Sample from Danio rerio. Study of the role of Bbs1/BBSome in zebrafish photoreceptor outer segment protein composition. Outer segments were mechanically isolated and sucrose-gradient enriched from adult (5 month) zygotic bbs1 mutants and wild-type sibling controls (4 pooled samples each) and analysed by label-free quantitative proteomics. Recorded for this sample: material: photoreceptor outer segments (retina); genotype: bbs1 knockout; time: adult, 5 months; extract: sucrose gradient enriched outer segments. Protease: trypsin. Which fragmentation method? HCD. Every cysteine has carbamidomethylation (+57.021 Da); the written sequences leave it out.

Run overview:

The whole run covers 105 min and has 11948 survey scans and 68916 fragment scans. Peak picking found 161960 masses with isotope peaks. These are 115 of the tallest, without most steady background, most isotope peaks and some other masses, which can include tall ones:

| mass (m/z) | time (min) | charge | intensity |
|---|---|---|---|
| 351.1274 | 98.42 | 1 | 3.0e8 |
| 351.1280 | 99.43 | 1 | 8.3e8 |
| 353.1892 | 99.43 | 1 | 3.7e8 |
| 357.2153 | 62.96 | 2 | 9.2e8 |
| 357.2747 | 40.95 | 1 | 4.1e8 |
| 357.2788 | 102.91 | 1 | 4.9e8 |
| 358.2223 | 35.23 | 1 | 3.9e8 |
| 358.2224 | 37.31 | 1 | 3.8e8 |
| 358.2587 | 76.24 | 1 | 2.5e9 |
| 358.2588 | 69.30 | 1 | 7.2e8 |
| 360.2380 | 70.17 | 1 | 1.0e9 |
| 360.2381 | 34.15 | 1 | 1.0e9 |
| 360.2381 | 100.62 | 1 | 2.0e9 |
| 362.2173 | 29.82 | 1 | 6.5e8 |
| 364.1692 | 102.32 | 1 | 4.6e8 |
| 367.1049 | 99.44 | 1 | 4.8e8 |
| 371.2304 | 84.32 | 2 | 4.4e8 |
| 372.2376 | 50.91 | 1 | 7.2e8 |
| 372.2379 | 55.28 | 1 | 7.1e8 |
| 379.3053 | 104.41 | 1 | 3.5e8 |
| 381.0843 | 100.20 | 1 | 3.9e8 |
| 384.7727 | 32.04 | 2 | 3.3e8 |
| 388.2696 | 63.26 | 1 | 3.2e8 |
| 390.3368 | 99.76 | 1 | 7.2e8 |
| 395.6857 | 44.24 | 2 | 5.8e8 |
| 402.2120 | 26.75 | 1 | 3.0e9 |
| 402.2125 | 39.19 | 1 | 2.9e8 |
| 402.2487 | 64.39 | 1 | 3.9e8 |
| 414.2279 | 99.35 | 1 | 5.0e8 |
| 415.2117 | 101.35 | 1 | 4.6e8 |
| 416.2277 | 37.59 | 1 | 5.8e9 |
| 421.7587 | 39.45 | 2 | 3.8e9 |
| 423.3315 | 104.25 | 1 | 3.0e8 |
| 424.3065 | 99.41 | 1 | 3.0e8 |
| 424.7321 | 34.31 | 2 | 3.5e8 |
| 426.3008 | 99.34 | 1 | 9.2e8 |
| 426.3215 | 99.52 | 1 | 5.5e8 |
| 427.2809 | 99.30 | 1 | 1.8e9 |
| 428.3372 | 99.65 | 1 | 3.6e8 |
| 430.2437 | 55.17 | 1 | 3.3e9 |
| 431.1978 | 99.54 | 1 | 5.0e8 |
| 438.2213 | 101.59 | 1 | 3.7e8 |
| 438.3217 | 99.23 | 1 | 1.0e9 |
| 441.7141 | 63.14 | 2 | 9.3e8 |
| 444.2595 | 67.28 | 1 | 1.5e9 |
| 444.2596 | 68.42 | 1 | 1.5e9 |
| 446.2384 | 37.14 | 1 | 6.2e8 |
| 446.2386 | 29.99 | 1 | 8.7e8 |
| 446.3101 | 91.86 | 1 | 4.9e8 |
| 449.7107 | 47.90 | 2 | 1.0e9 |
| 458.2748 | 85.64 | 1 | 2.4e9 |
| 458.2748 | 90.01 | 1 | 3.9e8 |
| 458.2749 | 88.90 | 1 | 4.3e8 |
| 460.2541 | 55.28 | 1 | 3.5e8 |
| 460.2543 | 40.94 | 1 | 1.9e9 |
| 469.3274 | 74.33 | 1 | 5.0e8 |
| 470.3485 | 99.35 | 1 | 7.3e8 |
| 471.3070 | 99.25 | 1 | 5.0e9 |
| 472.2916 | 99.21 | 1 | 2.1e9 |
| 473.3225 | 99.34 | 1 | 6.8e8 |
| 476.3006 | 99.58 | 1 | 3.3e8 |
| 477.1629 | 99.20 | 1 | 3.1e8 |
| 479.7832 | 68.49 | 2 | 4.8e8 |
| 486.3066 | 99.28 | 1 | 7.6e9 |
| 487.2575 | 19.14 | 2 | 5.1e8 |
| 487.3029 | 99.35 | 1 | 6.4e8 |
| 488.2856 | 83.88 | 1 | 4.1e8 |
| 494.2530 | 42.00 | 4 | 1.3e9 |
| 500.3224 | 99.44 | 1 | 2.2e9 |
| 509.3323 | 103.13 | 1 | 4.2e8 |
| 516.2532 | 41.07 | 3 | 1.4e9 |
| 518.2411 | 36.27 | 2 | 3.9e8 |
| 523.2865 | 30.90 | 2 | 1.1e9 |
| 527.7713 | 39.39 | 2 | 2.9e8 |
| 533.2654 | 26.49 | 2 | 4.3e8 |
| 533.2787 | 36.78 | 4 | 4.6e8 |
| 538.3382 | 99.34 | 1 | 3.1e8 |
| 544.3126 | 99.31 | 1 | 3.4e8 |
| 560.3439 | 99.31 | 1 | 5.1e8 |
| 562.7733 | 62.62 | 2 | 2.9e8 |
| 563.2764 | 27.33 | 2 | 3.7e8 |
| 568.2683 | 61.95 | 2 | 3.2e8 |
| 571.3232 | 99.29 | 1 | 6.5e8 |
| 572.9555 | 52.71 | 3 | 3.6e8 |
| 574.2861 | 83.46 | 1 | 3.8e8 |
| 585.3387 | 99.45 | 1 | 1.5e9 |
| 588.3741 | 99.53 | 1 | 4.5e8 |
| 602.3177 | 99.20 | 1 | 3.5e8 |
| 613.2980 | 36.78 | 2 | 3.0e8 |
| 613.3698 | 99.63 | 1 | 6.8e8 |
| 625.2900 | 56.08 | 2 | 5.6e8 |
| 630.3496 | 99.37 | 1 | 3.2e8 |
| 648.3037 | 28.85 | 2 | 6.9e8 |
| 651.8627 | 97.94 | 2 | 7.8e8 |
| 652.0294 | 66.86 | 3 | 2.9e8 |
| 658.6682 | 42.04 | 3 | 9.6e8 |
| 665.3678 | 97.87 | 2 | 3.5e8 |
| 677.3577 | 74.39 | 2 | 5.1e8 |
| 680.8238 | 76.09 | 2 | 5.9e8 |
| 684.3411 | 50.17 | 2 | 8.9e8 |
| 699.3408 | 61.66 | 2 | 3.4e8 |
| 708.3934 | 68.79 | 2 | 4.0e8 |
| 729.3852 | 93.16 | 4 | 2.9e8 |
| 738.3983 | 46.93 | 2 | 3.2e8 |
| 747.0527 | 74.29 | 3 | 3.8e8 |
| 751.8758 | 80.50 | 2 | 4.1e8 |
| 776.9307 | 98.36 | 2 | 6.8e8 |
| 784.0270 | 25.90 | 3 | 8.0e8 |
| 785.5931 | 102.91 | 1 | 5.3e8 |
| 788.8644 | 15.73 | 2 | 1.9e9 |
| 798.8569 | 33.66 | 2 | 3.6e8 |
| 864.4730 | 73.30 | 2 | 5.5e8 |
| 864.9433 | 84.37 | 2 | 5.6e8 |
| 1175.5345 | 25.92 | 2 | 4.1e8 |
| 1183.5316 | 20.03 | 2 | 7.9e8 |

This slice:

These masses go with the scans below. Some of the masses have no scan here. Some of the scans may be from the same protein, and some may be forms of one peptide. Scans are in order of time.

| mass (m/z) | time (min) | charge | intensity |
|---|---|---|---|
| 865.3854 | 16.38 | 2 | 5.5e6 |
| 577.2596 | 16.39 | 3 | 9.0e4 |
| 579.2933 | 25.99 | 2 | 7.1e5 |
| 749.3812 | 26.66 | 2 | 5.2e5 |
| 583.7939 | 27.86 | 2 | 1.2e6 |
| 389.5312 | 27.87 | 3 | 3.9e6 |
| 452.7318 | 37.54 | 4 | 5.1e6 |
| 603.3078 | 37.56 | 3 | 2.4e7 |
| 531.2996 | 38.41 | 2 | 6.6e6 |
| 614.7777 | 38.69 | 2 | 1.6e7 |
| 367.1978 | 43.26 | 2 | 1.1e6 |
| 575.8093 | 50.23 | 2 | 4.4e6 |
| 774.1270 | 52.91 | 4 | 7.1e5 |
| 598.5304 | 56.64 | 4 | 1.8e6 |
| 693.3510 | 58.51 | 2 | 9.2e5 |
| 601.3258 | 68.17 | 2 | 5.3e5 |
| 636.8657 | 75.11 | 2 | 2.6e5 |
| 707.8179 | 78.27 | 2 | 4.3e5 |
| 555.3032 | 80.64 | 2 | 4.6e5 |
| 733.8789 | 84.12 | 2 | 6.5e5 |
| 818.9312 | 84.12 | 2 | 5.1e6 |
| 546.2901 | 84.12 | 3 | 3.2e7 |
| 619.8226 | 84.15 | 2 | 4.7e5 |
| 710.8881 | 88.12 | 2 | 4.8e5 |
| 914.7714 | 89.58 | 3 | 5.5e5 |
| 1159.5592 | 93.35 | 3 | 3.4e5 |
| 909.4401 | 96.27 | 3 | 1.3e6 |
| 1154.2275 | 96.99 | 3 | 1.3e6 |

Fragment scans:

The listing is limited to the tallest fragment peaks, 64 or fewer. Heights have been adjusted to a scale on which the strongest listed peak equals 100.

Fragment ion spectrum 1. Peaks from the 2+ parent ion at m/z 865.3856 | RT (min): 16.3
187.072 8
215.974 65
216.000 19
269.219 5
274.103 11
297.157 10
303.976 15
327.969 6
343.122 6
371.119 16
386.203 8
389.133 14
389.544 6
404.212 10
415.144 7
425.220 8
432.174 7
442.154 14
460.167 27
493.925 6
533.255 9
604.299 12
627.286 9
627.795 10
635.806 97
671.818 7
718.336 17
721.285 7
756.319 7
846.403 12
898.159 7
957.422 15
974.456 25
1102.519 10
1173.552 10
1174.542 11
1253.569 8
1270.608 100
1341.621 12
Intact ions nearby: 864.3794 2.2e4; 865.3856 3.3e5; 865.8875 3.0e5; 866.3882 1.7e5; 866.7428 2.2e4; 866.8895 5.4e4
What it could be: {"SGEDAPAQQQNAEEQK": "99%"}
Protein: Synaptic vesicle membrane protein VAT-1 homolog (vat1, Q8JFV8)
Peak identities:
m/z 187.072: int GE
m/z 274.103: b3
m/z 297.157: int PAQ
m/z 371.119: b4-H2O
m/z 386.203: y3-H2O
m/z 389.133: b4
m/z 404.212: y3
m/z 432.174: a5
m/z 442.154: b5-H2O
m/z 460.167: b5
m/z 533.255: y4
m/z 604.299: y5
m/z 627.286: y11-NH3^2
m/z 635.806: y11^2
m/z 718.336: y6
m/z 756.319: b8
m/z 846.403: y7
m/z 957.422: y8-NH3
m/z 974.456: y8
m/z 1102.519: y9
m/z 1173.552: y10
m/z 1253.569: y11-NH3
m/z 1270.608: y11
m/z 1341.621: y12

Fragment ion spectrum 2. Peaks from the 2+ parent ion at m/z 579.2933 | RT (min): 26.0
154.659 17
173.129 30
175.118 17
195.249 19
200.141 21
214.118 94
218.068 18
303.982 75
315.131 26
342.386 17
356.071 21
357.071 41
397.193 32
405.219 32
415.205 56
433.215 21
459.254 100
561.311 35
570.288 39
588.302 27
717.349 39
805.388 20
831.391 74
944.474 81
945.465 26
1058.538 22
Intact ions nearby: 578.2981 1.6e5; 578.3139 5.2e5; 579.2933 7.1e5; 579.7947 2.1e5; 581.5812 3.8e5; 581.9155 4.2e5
What it could be: {"VNLNEEPNTK": "99%"}
Protein: Protocadherin-15b isoform X1 (pcdh15b, A0AC58GVC1)
Peak identities:
m/z 214.118: b2
m/z 459.254: y4
m/z 570.288: b5
m/z 588.302: y5
m/z 717.349: y6
m/z 831.391: y7
m/z 944.474: y8
m/z 1058.538: y9

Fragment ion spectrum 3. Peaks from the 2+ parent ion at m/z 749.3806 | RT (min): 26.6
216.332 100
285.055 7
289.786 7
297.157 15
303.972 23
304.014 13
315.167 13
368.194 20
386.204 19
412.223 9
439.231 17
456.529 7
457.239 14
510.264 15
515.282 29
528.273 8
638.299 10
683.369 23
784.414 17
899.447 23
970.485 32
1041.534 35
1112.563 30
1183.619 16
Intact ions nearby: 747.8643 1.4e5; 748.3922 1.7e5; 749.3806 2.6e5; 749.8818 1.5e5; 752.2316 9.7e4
What it could be: {"AATAAAAADTPAPAAEK": "99%"}
Protein: Synaptic vesicle membrane protein VAT-1 homolog (vat1, Q8JFV8)
Peak identities:
m/z 297.157: b4-H2O
m/z 315.167: b4
m/z 368.194: b5-H2O
m/z 386.204: b5
m/z 439.231: b6-H2O
m/z 457.239: b6
m/z 510.264: b7-H2O
m/z 515.282: y5
m/z 528.273: b7
m/z 683.369: y7
m/z 784.414: y8
m/z 899.447: y9
m/z 970.485: y10
m/z 1041.534: y11
m/z 1112.563: y12

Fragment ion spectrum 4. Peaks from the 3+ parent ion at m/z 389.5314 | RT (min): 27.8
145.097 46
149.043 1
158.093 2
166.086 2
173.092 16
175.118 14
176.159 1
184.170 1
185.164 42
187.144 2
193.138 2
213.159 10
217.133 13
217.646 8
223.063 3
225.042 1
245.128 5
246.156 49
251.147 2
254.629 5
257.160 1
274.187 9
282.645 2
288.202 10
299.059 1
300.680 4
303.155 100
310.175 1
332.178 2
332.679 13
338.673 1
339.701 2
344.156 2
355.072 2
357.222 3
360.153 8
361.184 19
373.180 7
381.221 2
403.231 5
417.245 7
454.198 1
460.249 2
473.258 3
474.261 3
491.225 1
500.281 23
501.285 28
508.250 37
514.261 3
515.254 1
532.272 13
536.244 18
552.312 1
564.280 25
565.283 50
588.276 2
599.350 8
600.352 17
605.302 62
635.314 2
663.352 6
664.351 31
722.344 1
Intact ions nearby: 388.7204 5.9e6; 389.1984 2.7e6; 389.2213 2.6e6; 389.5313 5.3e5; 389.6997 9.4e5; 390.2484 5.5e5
What it could be: {"TRDYVEEVR": "90%"}
Protein: Synaptic vesicle membrane protein VAT-1 homolog (vat1, Q8JFV8)
Peak identities:
m/z 158.093: y1-NH3
m/z 175.118: y1
m/z 257.160: y2-NH3
m/z 274.187: y2
m/z 373.180: b3
m/z 403.231: y3
m/z 508.250: a4
m/z 514.261: y4-H2O
m/z 532.272: y4
m/z 536.244: b4
m/z 635.314: b5

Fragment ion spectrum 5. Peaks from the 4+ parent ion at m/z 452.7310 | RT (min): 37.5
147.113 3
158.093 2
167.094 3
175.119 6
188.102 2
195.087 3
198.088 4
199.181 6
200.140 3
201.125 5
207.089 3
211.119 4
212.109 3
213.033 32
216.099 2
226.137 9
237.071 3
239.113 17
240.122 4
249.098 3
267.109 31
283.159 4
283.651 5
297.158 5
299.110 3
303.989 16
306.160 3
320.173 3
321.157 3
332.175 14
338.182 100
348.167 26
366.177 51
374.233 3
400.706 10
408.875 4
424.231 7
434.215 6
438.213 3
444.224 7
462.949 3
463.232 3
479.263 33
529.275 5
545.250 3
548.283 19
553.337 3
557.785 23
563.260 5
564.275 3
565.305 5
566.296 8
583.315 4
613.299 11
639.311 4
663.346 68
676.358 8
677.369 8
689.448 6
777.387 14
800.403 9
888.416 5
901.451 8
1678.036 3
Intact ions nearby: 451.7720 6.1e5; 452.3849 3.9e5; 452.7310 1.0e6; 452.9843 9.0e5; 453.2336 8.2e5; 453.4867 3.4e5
What it could be: {"HEVISQGGVTHPIDYR": "99%"}
Protein: Synaptic vesicle membrane protein VAT-1 homolog (vat1, Q8JFV8)
Peak identities:
m/z 158.093: y1-NH3
m/z 175.119: y1
m/z 188.102: int SQ-CO
m/z 198.088: int SQ-H2O
m/z 201.125: int IS
m/z 216.099: int SQ
m/z 239.113: a2
m/z 249.098: b2-H2O
m/z 267.109: b2
m/z 283.651: b5^2
m/z 320.173: y2-H2O
m/z 321.157: y2-NH3
m/z 332.175: y5^2
m/z 338.182: y2
m/z 348.167: b3-H2O
m/z 366.177: b3
m/z 400.706: y6^2
m/z 463.232: int HPID
m/z 479.263: b4
m/z 529.275: y9^2
m/z 548.283: b5-H2O
m/z 557.785: y10^2
m/z 566.296: b5
m/z 613.299: b12-NH3^2
m/z 663.346: y5
m/z 800.403: y6
m/z 901.451: y7

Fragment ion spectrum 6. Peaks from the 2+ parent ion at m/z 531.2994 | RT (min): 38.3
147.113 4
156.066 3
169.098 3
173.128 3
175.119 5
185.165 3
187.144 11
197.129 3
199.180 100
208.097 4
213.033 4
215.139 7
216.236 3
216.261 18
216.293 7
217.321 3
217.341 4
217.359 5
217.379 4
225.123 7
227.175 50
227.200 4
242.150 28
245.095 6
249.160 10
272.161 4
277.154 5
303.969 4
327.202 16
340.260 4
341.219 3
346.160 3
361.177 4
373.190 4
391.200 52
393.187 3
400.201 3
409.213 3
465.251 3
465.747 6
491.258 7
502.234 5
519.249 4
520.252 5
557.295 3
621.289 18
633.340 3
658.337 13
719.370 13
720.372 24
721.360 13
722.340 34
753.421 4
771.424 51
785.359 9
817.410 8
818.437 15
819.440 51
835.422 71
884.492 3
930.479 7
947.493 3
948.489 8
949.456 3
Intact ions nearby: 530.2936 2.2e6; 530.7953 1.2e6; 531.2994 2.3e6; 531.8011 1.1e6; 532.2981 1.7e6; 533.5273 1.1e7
What it could be: {"IILTTEPM[Oxidation]K": "99%"}
Protein: Synaptic vesicle membrane protein VAT-1 homolog (vat1, Q8JFV8)
Peak identities:
m/z 147.113: y1
m/z 187.144: int LT-CO
m/z 197.129: int LT-H2O
m/z 199.180: a2
m/z 215.139: int LT
m/z 227.175: b2
m/z 245.095: int PM[Oxidation]
m/z 327.202: y3-CH4SO
m/z 340.260: b3
m/z 373.190: y3-H2O
m/z 391.200: y3
m/z 409.213: y7-H2O^2
m/z 465.747: y8-H2O^2
m/z 502.234: y4-H2O
m/z 520.252: y4
m/z 557.295: y5-CH4SO
m/z 621.289: y5
m/z 658.337: y6-CH4SO
m/z 722.340: y6
m/z 771.424: y7-CH4SO
m/z 817.410: y7-H2O
m/z 835.422: y7

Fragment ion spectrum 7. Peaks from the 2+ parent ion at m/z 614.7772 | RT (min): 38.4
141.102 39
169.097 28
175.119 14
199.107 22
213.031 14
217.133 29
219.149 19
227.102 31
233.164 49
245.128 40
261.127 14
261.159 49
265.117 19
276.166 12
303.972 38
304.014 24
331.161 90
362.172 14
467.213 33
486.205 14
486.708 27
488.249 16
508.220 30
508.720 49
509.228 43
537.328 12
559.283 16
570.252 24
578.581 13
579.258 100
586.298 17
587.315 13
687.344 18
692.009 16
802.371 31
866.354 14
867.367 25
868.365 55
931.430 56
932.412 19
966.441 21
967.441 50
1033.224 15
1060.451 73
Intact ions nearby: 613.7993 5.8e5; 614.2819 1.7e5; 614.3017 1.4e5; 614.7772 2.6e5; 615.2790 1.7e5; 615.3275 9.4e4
What it could be: {"APEEDTFTYR": "99%"}
Protein: Synaptic vesicle membrane protein VAT-1 homolog (vat1, Q8JFV8)
Peak identities:
m/z 141.102: a2
m/z 169.097: b2
m/z 175.119: y1
m/z 570.252: y9-H2O^2
m/z 579.258: y9^2
m/z 586.298: y4
m/z 687.344: y5
m/z 802.371: y6
m/z 1060.451: y8

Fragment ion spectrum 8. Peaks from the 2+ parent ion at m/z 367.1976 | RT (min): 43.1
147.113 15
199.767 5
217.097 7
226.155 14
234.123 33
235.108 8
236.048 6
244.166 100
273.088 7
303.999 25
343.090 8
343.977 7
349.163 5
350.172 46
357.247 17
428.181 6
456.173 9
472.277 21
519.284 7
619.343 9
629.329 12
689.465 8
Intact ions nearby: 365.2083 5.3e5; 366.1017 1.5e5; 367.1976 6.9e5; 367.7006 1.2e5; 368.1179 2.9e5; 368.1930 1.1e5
What it could be: unknown

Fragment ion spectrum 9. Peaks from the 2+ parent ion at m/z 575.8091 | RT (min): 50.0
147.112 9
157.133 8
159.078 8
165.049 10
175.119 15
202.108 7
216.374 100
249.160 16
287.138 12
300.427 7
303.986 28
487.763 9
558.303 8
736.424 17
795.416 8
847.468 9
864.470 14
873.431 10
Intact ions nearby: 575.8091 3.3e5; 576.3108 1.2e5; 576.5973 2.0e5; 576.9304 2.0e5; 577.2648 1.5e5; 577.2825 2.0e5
What it could be: {"TGQQTVEFLK": "90%"}
Protein: Large ribosomal subunit protein bL9m (mrpl9, A8E5P5)
Peak identities:
m/z 147.112: y1
m/z 159.078: b2
m/z 287.138: b3
m/z 487.763: y8-H2O^2
m/z 736.424: y6
m/z 847.468: y7-NH3
m/z 864.470: y7

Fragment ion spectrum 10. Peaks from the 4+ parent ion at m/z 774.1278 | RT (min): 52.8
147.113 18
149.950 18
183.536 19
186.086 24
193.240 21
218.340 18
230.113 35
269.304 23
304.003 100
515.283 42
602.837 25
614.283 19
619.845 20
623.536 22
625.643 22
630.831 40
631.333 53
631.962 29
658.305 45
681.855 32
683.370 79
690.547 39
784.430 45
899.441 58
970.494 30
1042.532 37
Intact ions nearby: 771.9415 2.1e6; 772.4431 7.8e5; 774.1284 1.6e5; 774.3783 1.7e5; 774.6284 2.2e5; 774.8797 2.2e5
Against scan 3, the neutral mass is about 1595.74 Da heavier. The peaks in common include that scan's y5, y7, y8, y9 and y10.
What it could be: {"TESKPDPPPTSASTEAAATAAAAADTPAPAAEK": "60%"}
Protein: Synaptic vesicle membrane protein VAT-1 homolog (vat1, Q8JFV8), if the peptide is right
Peak identities:
m/z 147.113: y1
m/z 515.283: y5
m/z 658.305: b6
m/z 683.370: y7
m/z 784.430: y8
m/z 899.441: y9
m/z 970.494: y10

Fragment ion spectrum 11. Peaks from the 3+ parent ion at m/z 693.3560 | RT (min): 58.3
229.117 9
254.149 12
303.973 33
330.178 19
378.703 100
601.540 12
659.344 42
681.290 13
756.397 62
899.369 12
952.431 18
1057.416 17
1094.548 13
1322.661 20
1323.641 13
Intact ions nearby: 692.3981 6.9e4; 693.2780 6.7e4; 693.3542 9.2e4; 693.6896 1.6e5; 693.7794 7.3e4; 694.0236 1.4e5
What it could be: {"GTIVTAVHAEDLDPPGTAASR": "60%"}
Protein: Protocadherin-15b isoform X1 (pcdh15b, A0AC58GVC1), if the peptide is right
Peak identities:
m/z 229.117: int DL
m/z 254.149: b3-H2O
m/z 330.178: y7^2
m/z 378.703: y8^2
m/z 659.344: y7
m/z 756.397: y8
m/z 1094.548: b11
m/z 1322.661: b13

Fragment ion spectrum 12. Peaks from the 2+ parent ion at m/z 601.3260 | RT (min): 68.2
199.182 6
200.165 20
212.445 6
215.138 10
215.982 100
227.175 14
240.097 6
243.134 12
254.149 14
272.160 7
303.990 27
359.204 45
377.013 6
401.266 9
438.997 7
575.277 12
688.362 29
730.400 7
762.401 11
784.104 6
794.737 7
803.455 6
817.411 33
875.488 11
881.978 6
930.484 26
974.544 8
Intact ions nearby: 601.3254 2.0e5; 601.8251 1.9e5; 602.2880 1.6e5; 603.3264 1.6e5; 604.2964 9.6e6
What it could be: {"ASILELTDPSR": "99%"}
Protein: Protocadherin-15b isoform X1 (pcdh15b, A0AC58GVC1)
Peak identities:
m/z 254.149: b3-H2O
m/z 272.160: b3
m/z 359.204: y3
m/z 575.277: y5
m/z 688.362: y6
m/z 817.411: y7
m/z 930.484: y8

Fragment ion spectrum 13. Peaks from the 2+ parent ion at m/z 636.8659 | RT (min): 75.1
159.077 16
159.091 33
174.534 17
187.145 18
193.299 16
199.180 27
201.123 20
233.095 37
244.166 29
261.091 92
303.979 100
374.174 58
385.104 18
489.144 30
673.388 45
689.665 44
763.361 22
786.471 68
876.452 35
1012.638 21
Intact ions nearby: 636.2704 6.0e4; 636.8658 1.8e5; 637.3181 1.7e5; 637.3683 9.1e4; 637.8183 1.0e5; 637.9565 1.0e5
What it could be: {"MELILTQTVPK": "99%"}
Protein: Large ribosomal subunit protein bL9m (mrpl9, A8E5P5)
Peak identities:
m/z 201.123: int TV
m/z 233.095: a2
m/z 244.166: y2
m/z 261.091: b2
m/z 374.174: b3
m/z 673.388: y6
m/z 786.471: y7
m/z 1012.638: y9

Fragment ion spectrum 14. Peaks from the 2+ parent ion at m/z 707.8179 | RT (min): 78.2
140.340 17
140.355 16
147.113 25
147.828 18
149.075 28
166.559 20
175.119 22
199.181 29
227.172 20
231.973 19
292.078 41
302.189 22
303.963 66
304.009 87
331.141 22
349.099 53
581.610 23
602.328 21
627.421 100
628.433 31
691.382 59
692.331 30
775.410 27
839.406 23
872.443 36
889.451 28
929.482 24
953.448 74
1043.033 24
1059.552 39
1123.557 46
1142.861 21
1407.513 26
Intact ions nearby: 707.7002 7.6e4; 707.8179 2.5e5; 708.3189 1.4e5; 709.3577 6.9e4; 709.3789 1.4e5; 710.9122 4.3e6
What it could be: {"MCGLNFADLM[Oxidation]AR": "99%"}
Protein: Synaptic vesicle membrane protein VAT-1 homolog (vat1, Q8JFV8)
Peak identities:
m/z 175.119: y1
m/z 292.078: b2
m/z 331.141: int CGL
m/z 349.099: b3
m/z 692.331: y6
m/z 775.410: y7-CH4SO
m/z 839.406: y7
m/z 889.451: y8-CH4SO
m/z 953.448: y8
m/z 1059.552: y10-CH4SO
m/z 1123.557: y10

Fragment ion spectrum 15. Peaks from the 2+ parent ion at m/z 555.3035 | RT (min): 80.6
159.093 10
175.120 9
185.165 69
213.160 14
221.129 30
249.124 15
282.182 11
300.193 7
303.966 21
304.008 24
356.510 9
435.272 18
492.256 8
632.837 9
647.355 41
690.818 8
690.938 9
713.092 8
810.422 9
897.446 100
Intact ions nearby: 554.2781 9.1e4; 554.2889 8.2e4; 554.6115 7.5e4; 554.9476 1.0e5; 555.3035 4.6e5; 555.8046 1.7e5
What it could be: {"LVSYPDLFR": "95%"}
Protein: Protocadherin-15b isoform X1 (pcdh15b, A0AC58GVC1)
Peak identities:
m/z 175.120: y1
m/z 185.165: a2
m/z 213.160: b2
m/z 282.182: b3-H2O
m/z 300.193: b3
m/z 435.272: y3
m/z 647.355: y5
m/z 810.422: y6
m/z 897.446: y7

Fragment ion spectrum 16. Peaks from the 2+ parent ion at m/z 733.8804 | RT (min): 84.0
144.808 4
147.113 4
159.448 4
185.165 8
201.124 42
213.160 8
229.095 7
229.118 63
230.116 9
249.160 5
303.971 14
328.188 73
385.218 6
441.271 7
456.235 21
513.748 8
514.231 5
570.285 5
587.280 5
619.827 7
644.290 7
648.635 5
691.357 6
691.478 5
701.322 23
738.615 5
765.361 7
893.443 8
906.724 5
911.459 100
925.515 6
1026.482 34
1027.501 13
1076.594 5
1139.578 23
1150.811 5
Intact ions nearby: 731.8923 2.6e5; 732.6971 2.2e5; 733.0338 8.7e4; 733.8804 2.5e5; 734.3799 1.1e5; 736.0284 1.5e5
What it could be: {"DIVLDPLGGSDTHK": "99%"}
Protein: Synaptic vesicle membrane protein VAT-1 homolog (vat1, Q8JFV8)
Peak identities:
m/z 147.113: y1
m/z 185.165: int IV-CO
m/z 201.124: a2
m/z 213.160: int IV
m/z 229.118: b2
m/z 328.188: b3
m/z 385.218: y3
m/z 441.271: b4
m/z 456.235: y9^2
m/z 513.748: y10^2
m/z 570.285: y11^2
m/z 587.280: y5
m/z 619.827: y12^2
m/z 644.290: y6
m/z 701.322: y7
m/z 893.443: y9-H2O
m/z 911.459: y9
m/z 1026.482: y10
m/z 1139.578: y11

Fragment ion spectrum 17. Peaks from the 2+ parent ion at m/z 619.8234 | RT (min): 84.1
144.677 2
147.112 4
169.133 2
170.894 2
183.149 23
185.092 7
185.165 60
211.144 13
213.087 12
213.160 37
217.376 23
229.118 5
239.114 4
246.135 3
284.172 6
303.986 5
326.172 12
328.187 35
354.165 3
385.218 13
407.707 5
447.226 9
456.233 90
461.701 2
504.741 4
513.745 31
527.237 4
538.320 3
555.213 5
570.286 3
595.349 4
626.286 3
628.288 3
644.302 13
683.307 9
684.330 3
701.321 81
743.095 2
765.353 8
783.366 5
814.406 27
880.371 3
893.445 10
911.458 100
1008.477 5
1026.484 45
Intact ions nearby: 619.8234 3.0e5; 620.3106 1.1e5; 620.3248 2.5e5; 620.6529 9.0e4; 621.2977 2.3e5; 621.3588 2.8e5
Against scan 16, the neutral mass is about 228.11 Da lighter. Recurring here: scan 16's y3, y6, y7, y9, y9^2, y10, y10^2 and y11^2. Shifted by that mass: that scan's b4 to 213.160 (b2 here).
What it could be: {"VLDPLGGSDTHK": "99%"}
Protein: Synaptic vesicle membrane protein VAT-1 homolog (vat1, Q8JFV8)
Peak identities:
m/z 147.112: y1
m/z 183.149: int PL-CO
m/z 185.092: int DP-CO
m/z 185.165: a2
m/z 211.144: int PL
m/z 213.087: int DP
m/z 213.160: b2
m/z 229.118: int LD
m/z 239.114: int TH
m/z 284.172: y2
m/z 326.172: int LDP
m/z 328.187: b3
m/z 385.218: y3
m/z 407.707: y8^2
m/z 447.226: y9-H2O^2
m/z 456.233: y9^2
m/z 504.741: y10-H2O^2
m/z 513.745: y10^2
m/z 538.320: b5
m/z 570.286: y11^2
m/z 595.349: b6
m/z 626.286: y6-H2O
m/z 644.302: y6
m/z 683.307: y7-H2O
m/z 701.321: y7
m/z 814.406: y8
m/z 893.445: y9-H2O
m/z 911.458: y9
m/z 1008.477: y10-H2O
m/z 1026.484: y10

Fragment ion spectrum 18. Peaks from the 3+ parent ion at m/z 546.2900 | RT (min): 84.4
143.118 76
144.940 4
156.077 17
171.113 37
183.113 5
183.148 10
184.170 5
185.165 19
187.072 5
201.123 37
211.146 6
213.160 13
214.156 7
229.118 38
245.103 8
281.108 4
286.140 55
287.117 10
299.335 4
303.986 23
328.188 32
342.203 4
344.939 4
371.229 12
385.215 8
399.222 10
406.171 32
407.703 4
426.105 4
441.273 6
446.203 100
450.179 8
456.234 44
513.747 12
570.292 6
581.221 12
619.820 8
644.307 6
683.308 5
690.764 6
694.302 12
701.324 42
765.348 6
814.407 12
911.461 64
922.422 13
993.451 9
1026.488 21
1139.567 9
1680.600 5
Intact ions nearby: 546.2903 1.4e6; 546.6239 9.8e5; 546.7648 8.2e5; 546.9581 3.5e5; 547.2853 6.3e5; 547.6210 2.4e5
Against scan 16, the neutral mass is about 170.10 Da heavier. The peaks in common include scan 16's y7, y9, y9^2, y10, y10^2, y11, y11^2 and y12^2. Shifted by that mass: that scan's b2 to 399.222 (b4 here), y6 to 814.407 (y8 here).
What it could be: {"GLDIVLDPLGGSDTHK": "99%"}
Protein: Synaptic vesicle membrane protein VAT-1 homolog (vat1, Q8JFV8)
Peak identities:
m/z 143.118: a2
m/z 171.113: b2
m/z 183.148: int PL-CO
m/z 185.165: int IV-CO
m/z 201.123: int LD-CO
m/z 211.146: int PL
m/z 213.160: int IV
m/z 229.118: int LD
m/z 286.140: b3
m/z 328.188: int DIV
m/z 342.203: int LDI
m/z 371.229: a4
m/z 385.215: y3
m/z 399.222: b4
m/z 407.703: y8^2
m/z 441.273: int LDIV
m/z 456.234: y9^2
m/z 513.747: y10^2
m/z 570.292: y11^2
m/z 619.820: y12^2
m/z 644.307: y6
m/z 683.308: y7-H2O
m/z 701.324: y7
m/z 814.407: y8
m/z 911.461: y9
m/z 1026.488: y10
m/z 1139.567: y11

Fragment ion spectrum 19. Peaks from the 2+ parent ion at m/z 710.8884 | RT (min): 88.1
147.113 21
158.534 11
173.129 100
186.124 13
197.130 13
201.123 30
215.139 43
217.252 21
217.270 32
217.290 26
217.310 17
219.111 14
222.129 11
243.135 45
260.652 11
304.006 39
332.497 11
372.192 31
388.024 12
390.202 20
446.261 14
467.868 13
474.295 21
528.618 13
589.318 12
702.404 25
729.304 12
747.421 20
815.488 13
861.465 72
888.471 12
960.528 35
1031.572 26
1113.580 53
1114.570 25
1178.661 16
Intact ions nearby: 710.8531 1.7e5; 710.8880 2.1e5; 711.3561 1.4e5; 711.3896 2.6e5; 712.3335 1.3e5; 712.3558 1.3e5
What it could be: {"ELFAVNSLTGELK": "99%"}
Protein: Protocadherin-15b isoform X1 (pcdh15b, A0AC58GVC1)
Peak identities:
m/z 147.113: y1
m/z 215.139: a2
m/z 243.135: b2
m/z 372.192: b3-H2O
m/z 390.202: b3
m/z 446.261: y4
m/z 747.421: y7
m/z 861.465: y8
m/z 960.528: y9
m/z 1031.572: y10

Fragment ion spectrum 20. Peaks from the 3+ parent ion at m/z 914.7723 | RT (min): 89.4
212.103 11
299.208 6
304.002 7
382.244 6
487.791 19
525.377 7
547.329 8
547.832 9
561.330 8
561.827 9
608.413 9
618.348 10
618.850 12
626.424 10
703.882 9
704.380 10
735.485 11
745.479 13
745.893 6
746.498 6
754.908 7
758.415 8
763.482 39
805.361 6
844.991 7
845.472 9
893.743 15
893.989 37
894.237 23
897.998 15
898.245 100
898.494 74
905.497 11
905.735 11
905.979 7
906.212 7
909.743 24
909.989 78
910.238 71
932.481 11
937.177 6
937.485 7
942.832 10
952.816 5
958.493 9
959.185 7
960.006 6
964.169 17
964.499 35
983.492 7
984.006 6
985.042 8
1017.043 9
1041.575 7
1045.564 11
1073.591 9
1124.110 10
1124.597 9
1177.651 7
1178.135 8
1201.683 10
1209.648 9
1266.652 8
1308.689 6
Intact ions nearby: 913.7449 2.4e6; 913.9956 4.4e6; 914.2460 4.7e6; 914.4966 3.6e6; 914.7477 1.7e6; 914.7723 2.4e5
What it could be: {"LPSPPVTPGM[Oxidation]ECSGVIEAVGEEVTDR": "60%"}
Protein: Synaptic vesicle membrane protein VAT-1 homolog (vat1, Q8JFV8), if the peptide is right
Peak identities:
m/z 805.361: y7

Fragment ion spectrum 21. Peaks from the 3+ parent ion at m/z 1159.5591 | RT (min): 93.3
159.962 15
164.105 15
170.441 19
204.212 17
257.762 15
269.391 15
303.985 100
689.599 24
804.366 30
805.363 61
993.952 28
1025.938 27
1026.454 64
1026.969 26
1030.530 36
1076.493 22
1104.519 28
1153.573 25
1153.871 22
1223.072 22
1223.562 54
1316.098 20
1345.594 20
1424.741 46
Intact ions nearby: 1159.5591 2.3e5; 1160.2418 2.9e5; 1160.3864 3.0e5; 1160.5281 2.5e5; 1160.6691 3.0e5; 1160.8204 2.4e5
What it could be: {"QGLYDRLPSPPVTPGM[Oxidation]ECSGVIEAVGEEVTDR picked at isotope +2": "60%"}
Protein: Synaptic vesicle membrane protein VAT-1 homolog (vat1, Q8JFV8), if the peptide is right
Peak identities:
m/z 805.363: y7
m/z 993.952: y19-CH4SO^2
m/z 1025.938: y19^2
m/z 1030.530: b9
m/z 1076.493: y20^2
m/z 1104.519: y10
m/z 1223.072: y23^2
m/z 1424.741: b13

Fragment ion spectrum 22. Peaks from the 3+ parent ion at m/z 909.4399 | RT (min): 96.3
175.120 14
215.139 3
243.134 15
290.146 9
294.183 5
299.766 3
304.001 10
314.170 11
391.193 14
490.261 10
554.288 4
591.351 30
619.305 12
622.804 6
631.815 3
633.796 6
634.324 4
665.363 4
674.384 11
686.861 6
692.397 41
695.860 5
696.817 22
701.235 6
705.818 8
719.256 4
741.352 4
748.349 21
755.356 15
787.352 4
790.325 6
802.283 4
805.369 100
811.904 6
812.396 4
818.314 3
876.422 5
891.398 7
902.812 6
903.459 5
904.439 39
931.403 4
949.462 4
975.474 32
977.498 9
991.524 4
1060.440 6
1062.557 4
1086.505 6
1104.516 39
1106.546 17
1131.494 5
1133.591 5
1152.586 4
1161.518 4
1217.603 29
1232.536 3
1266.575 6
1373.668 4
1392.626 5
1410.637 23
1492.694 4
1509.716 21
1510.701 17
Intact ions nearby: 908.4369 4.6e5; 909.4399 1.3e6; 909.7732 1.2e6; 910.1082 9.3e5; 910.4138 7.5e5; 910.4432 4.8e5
What it could be: {"LPSPPVTPGMECSGVIEAVGEEVTDR": "95%"}
Protein: Synaptic vesicle membrane protein VAT-1 homolog (vat1, Q8JFV8)
Peak identities:
m/z 175.120: y1
m/z 215.139: int IE-CO
m/z 243.134: int IE
m/z 290.146: y2
m/z 294.183: int PPV
m/z 314.170: int IEA
m/z 391.193: y3
m/z 490.261: y4
m/z 591.351: b6
m/z 619.305: y5
m/z 674.384: b7-H2O
m/z 692.397: b7
m/z 748.349: y6
m/z 787.352: y7-H2O
m/z 805.369: y7
m/z 904.439: y8
m/z 975.474: y9
m/z 1086.505: y10-H2O
m/z 1104.516: y10
m/z 1106.546: b11
m/z 1217.603: y11
m/z 1266.575: b12
m/z 1392.626: b14-H2O
m/z 1410.637: b14
m/z 1509.716: b15

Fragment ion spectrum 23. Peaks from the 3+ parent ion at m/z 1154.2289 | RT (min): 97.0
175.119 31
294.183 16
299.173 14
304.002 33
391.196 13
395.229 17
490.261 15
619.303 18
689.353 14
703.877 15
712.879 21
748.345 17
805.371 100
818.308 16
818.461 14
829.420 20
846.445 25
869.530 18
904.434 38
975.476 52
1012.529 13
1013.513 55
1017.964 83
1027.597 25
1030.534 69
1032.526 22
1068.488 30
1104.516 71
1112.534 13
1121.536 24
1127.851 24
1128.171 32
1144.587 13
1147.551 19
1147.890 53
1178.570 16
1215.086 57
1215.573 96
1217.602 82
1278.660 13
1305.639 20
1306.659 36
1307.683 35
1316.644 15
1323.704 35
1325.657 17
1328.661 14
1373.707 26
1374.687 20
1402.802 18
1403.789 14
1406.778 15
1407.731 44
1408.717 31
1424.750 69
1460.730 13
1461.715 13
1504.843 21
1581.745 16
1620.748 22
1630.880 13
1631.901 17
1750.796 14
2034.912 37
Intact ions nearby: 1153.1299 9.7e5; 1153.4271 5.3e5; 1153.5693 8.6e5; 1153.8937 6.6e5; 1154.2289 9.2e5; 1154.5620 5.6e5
What it could be: {"QGLYDRLPSPPVTPGMECSGVIEAVGEEVTDR picked at isotope +2": "99%"}
Protein: Synaptic vesicle membrane protein VAT-1 homolog (vat1, Q8JFV8)
Peak identities:
m/z 175.119: y1
m/z 294.183: int PPV
m/z 299.173: b3
m/z 391.196: y3
m/z 395.229: int LPSP
m/z 490.261: y4
m/z 619.303: y5
m/z 703.877: b13-H2O^2
m/z 712.879: b13^2
m/z 748.345: y6
m/z 805.371: y7
m/z 829.420: b7-NH3
m/z 846.445: b7
m/z 904.434: y8
m/z 975.476: y9
m/z 1012.529: b9-H2O
m/z 1013.513: b9-NH3
m/z 1017.964: y19^2
m/z 1030.534: b9
m/z 1068.488: y20^2
m/z 1104.516: y10
m/z 1112.534: b21-H2O^2
m/z 1121.536: b21^2
m/z 1147.551: p-H2O^3
m/z 1147.890: p-NH3^3
m/z 1215.086: y23^2
m/z 1217.602: y11
m/z 1306.659: b12-NH3
m/z 1323.704: b12
m/z 1373.707: y13
m/z 1407.731: b13-NH3
m/z 1424.750: b13
m/z 1460.730: y14
m/z 1620.748: y15
m/z 2034.912: y19

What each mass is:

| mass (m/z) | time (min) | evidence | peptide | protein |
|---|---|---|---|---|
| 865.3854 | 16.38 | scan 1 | SGEDAPAQQQNAEEQK | vat1 |
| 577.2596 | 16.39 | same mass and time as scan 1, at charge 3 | SGEDAPAQQQNAEEQK | vat1 |
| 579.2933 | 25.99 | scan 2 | VNLNEEPNTK | pcdh15b |
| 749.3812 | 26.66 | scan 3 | AATAAAAADTPAPAAEK | vat1 |
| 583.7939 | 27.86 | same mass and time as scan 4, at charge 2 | TRDYVEEVR | vat1 |
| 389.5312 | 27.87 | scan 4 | TRDYVEEVR | vat1 |
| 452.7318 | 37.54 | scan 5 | HEVISQGGVTHPIDYR | vat1 |
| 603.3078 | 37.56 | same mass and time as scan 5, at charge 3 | HEVISQGGVTHPIDYR | vat1 |
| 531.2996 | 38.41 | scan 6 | IILTTEPM[Oxidation]K | vat1 |
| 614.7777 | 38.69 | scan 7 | APEEDTFTYR | vat1 |
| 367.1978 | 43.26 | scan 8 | unassigned | - |
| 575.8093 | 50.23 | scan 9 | TGQQTVEFLK | mrpl9 |
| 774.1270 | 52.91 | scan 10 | TESKPDPPPTSASTEAAATAAAAADTPAPAAEK (uncertain) | vat1, if the peptide is right |
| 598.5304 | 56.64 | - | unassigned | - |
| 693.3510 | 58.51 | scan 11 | GTIVTAVHAEDLDPPGTAASR (uncertain) | pcdh15b, if the peptide is right |
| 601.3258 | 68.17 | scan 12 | ASILELTDPSR | pcdh15b |
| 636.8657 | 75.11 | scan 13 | MELILTQTVPK | mrpl9 |
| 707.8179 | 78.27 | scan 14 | MCGLNFADLM[Oxidation]AR | vat1 |
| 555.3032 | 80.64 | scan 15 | LVSYPDLFR | pcdh15b |
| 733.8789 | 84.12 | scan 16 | DIVLDPLGGSDTHK | vat1 |
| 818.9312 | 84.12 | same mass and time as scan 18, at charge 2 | GLDIVLDPLGGSDTHK | vat1 |
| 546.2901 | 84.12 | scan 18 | GLDIVLDPLGGSDTHK | vat1 |
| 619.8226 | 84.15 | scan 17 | VLDPLGGSDTHK | vat1 |
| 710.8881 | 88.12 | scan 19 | ELFAVNSLTGELK | pcdh15b |
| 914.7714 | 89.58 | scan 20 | LPSPPVTPGM[Oxidation]ECSGVIEAVGEEVTDR (uncertain) | vat1, if the peptide is right |
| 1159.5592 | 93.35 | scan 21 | QGLYDRLPSPPVTPGM[Oxidation]ECSGVIEAVGEEVTDR picked at isotope +2 (uncertain) | vat1, if the peptide is right |
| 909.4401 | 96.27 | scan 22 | LPSPPVTPGMECSGVIEAVGEEVTDR | vat1 |
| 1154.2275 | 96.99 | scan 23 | QGLYDRLPSPPVTPGMECSGVIEAVGEEVTDR picked at isotope +2 | vat1 |

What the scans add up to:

- Scans 1, 3, 4, 5, 6, 7, 14, 16, 17, 18, 22 and 23: 12 peptides of Synaptic vesicle membrane protein VAT-1 homolog (vat1, Q8JFV8). These scans cover residues 2-17, 46-72, 107-150, 248-272, 278-293 and 405-413 of its 484 residues. Scans 10, 20 and 21 may belong here too.
- Scans 2, 12, 15 and 19: 4 peptides of Protocadherin-15b isoform X1 (pcdh15b, A0AC58GVC1). These scans cover residues 291-301, 763-771, 870-882 and 1000-1009 of its 1961 residues. Scan 11 may belong here too.
- Scans 9 and 13: 2 peptides of Large ribosomal subunit protein bL9m (mrpl9, A8E5P5). These scans cover residues 80-90 and 146-155 of its 248 residues.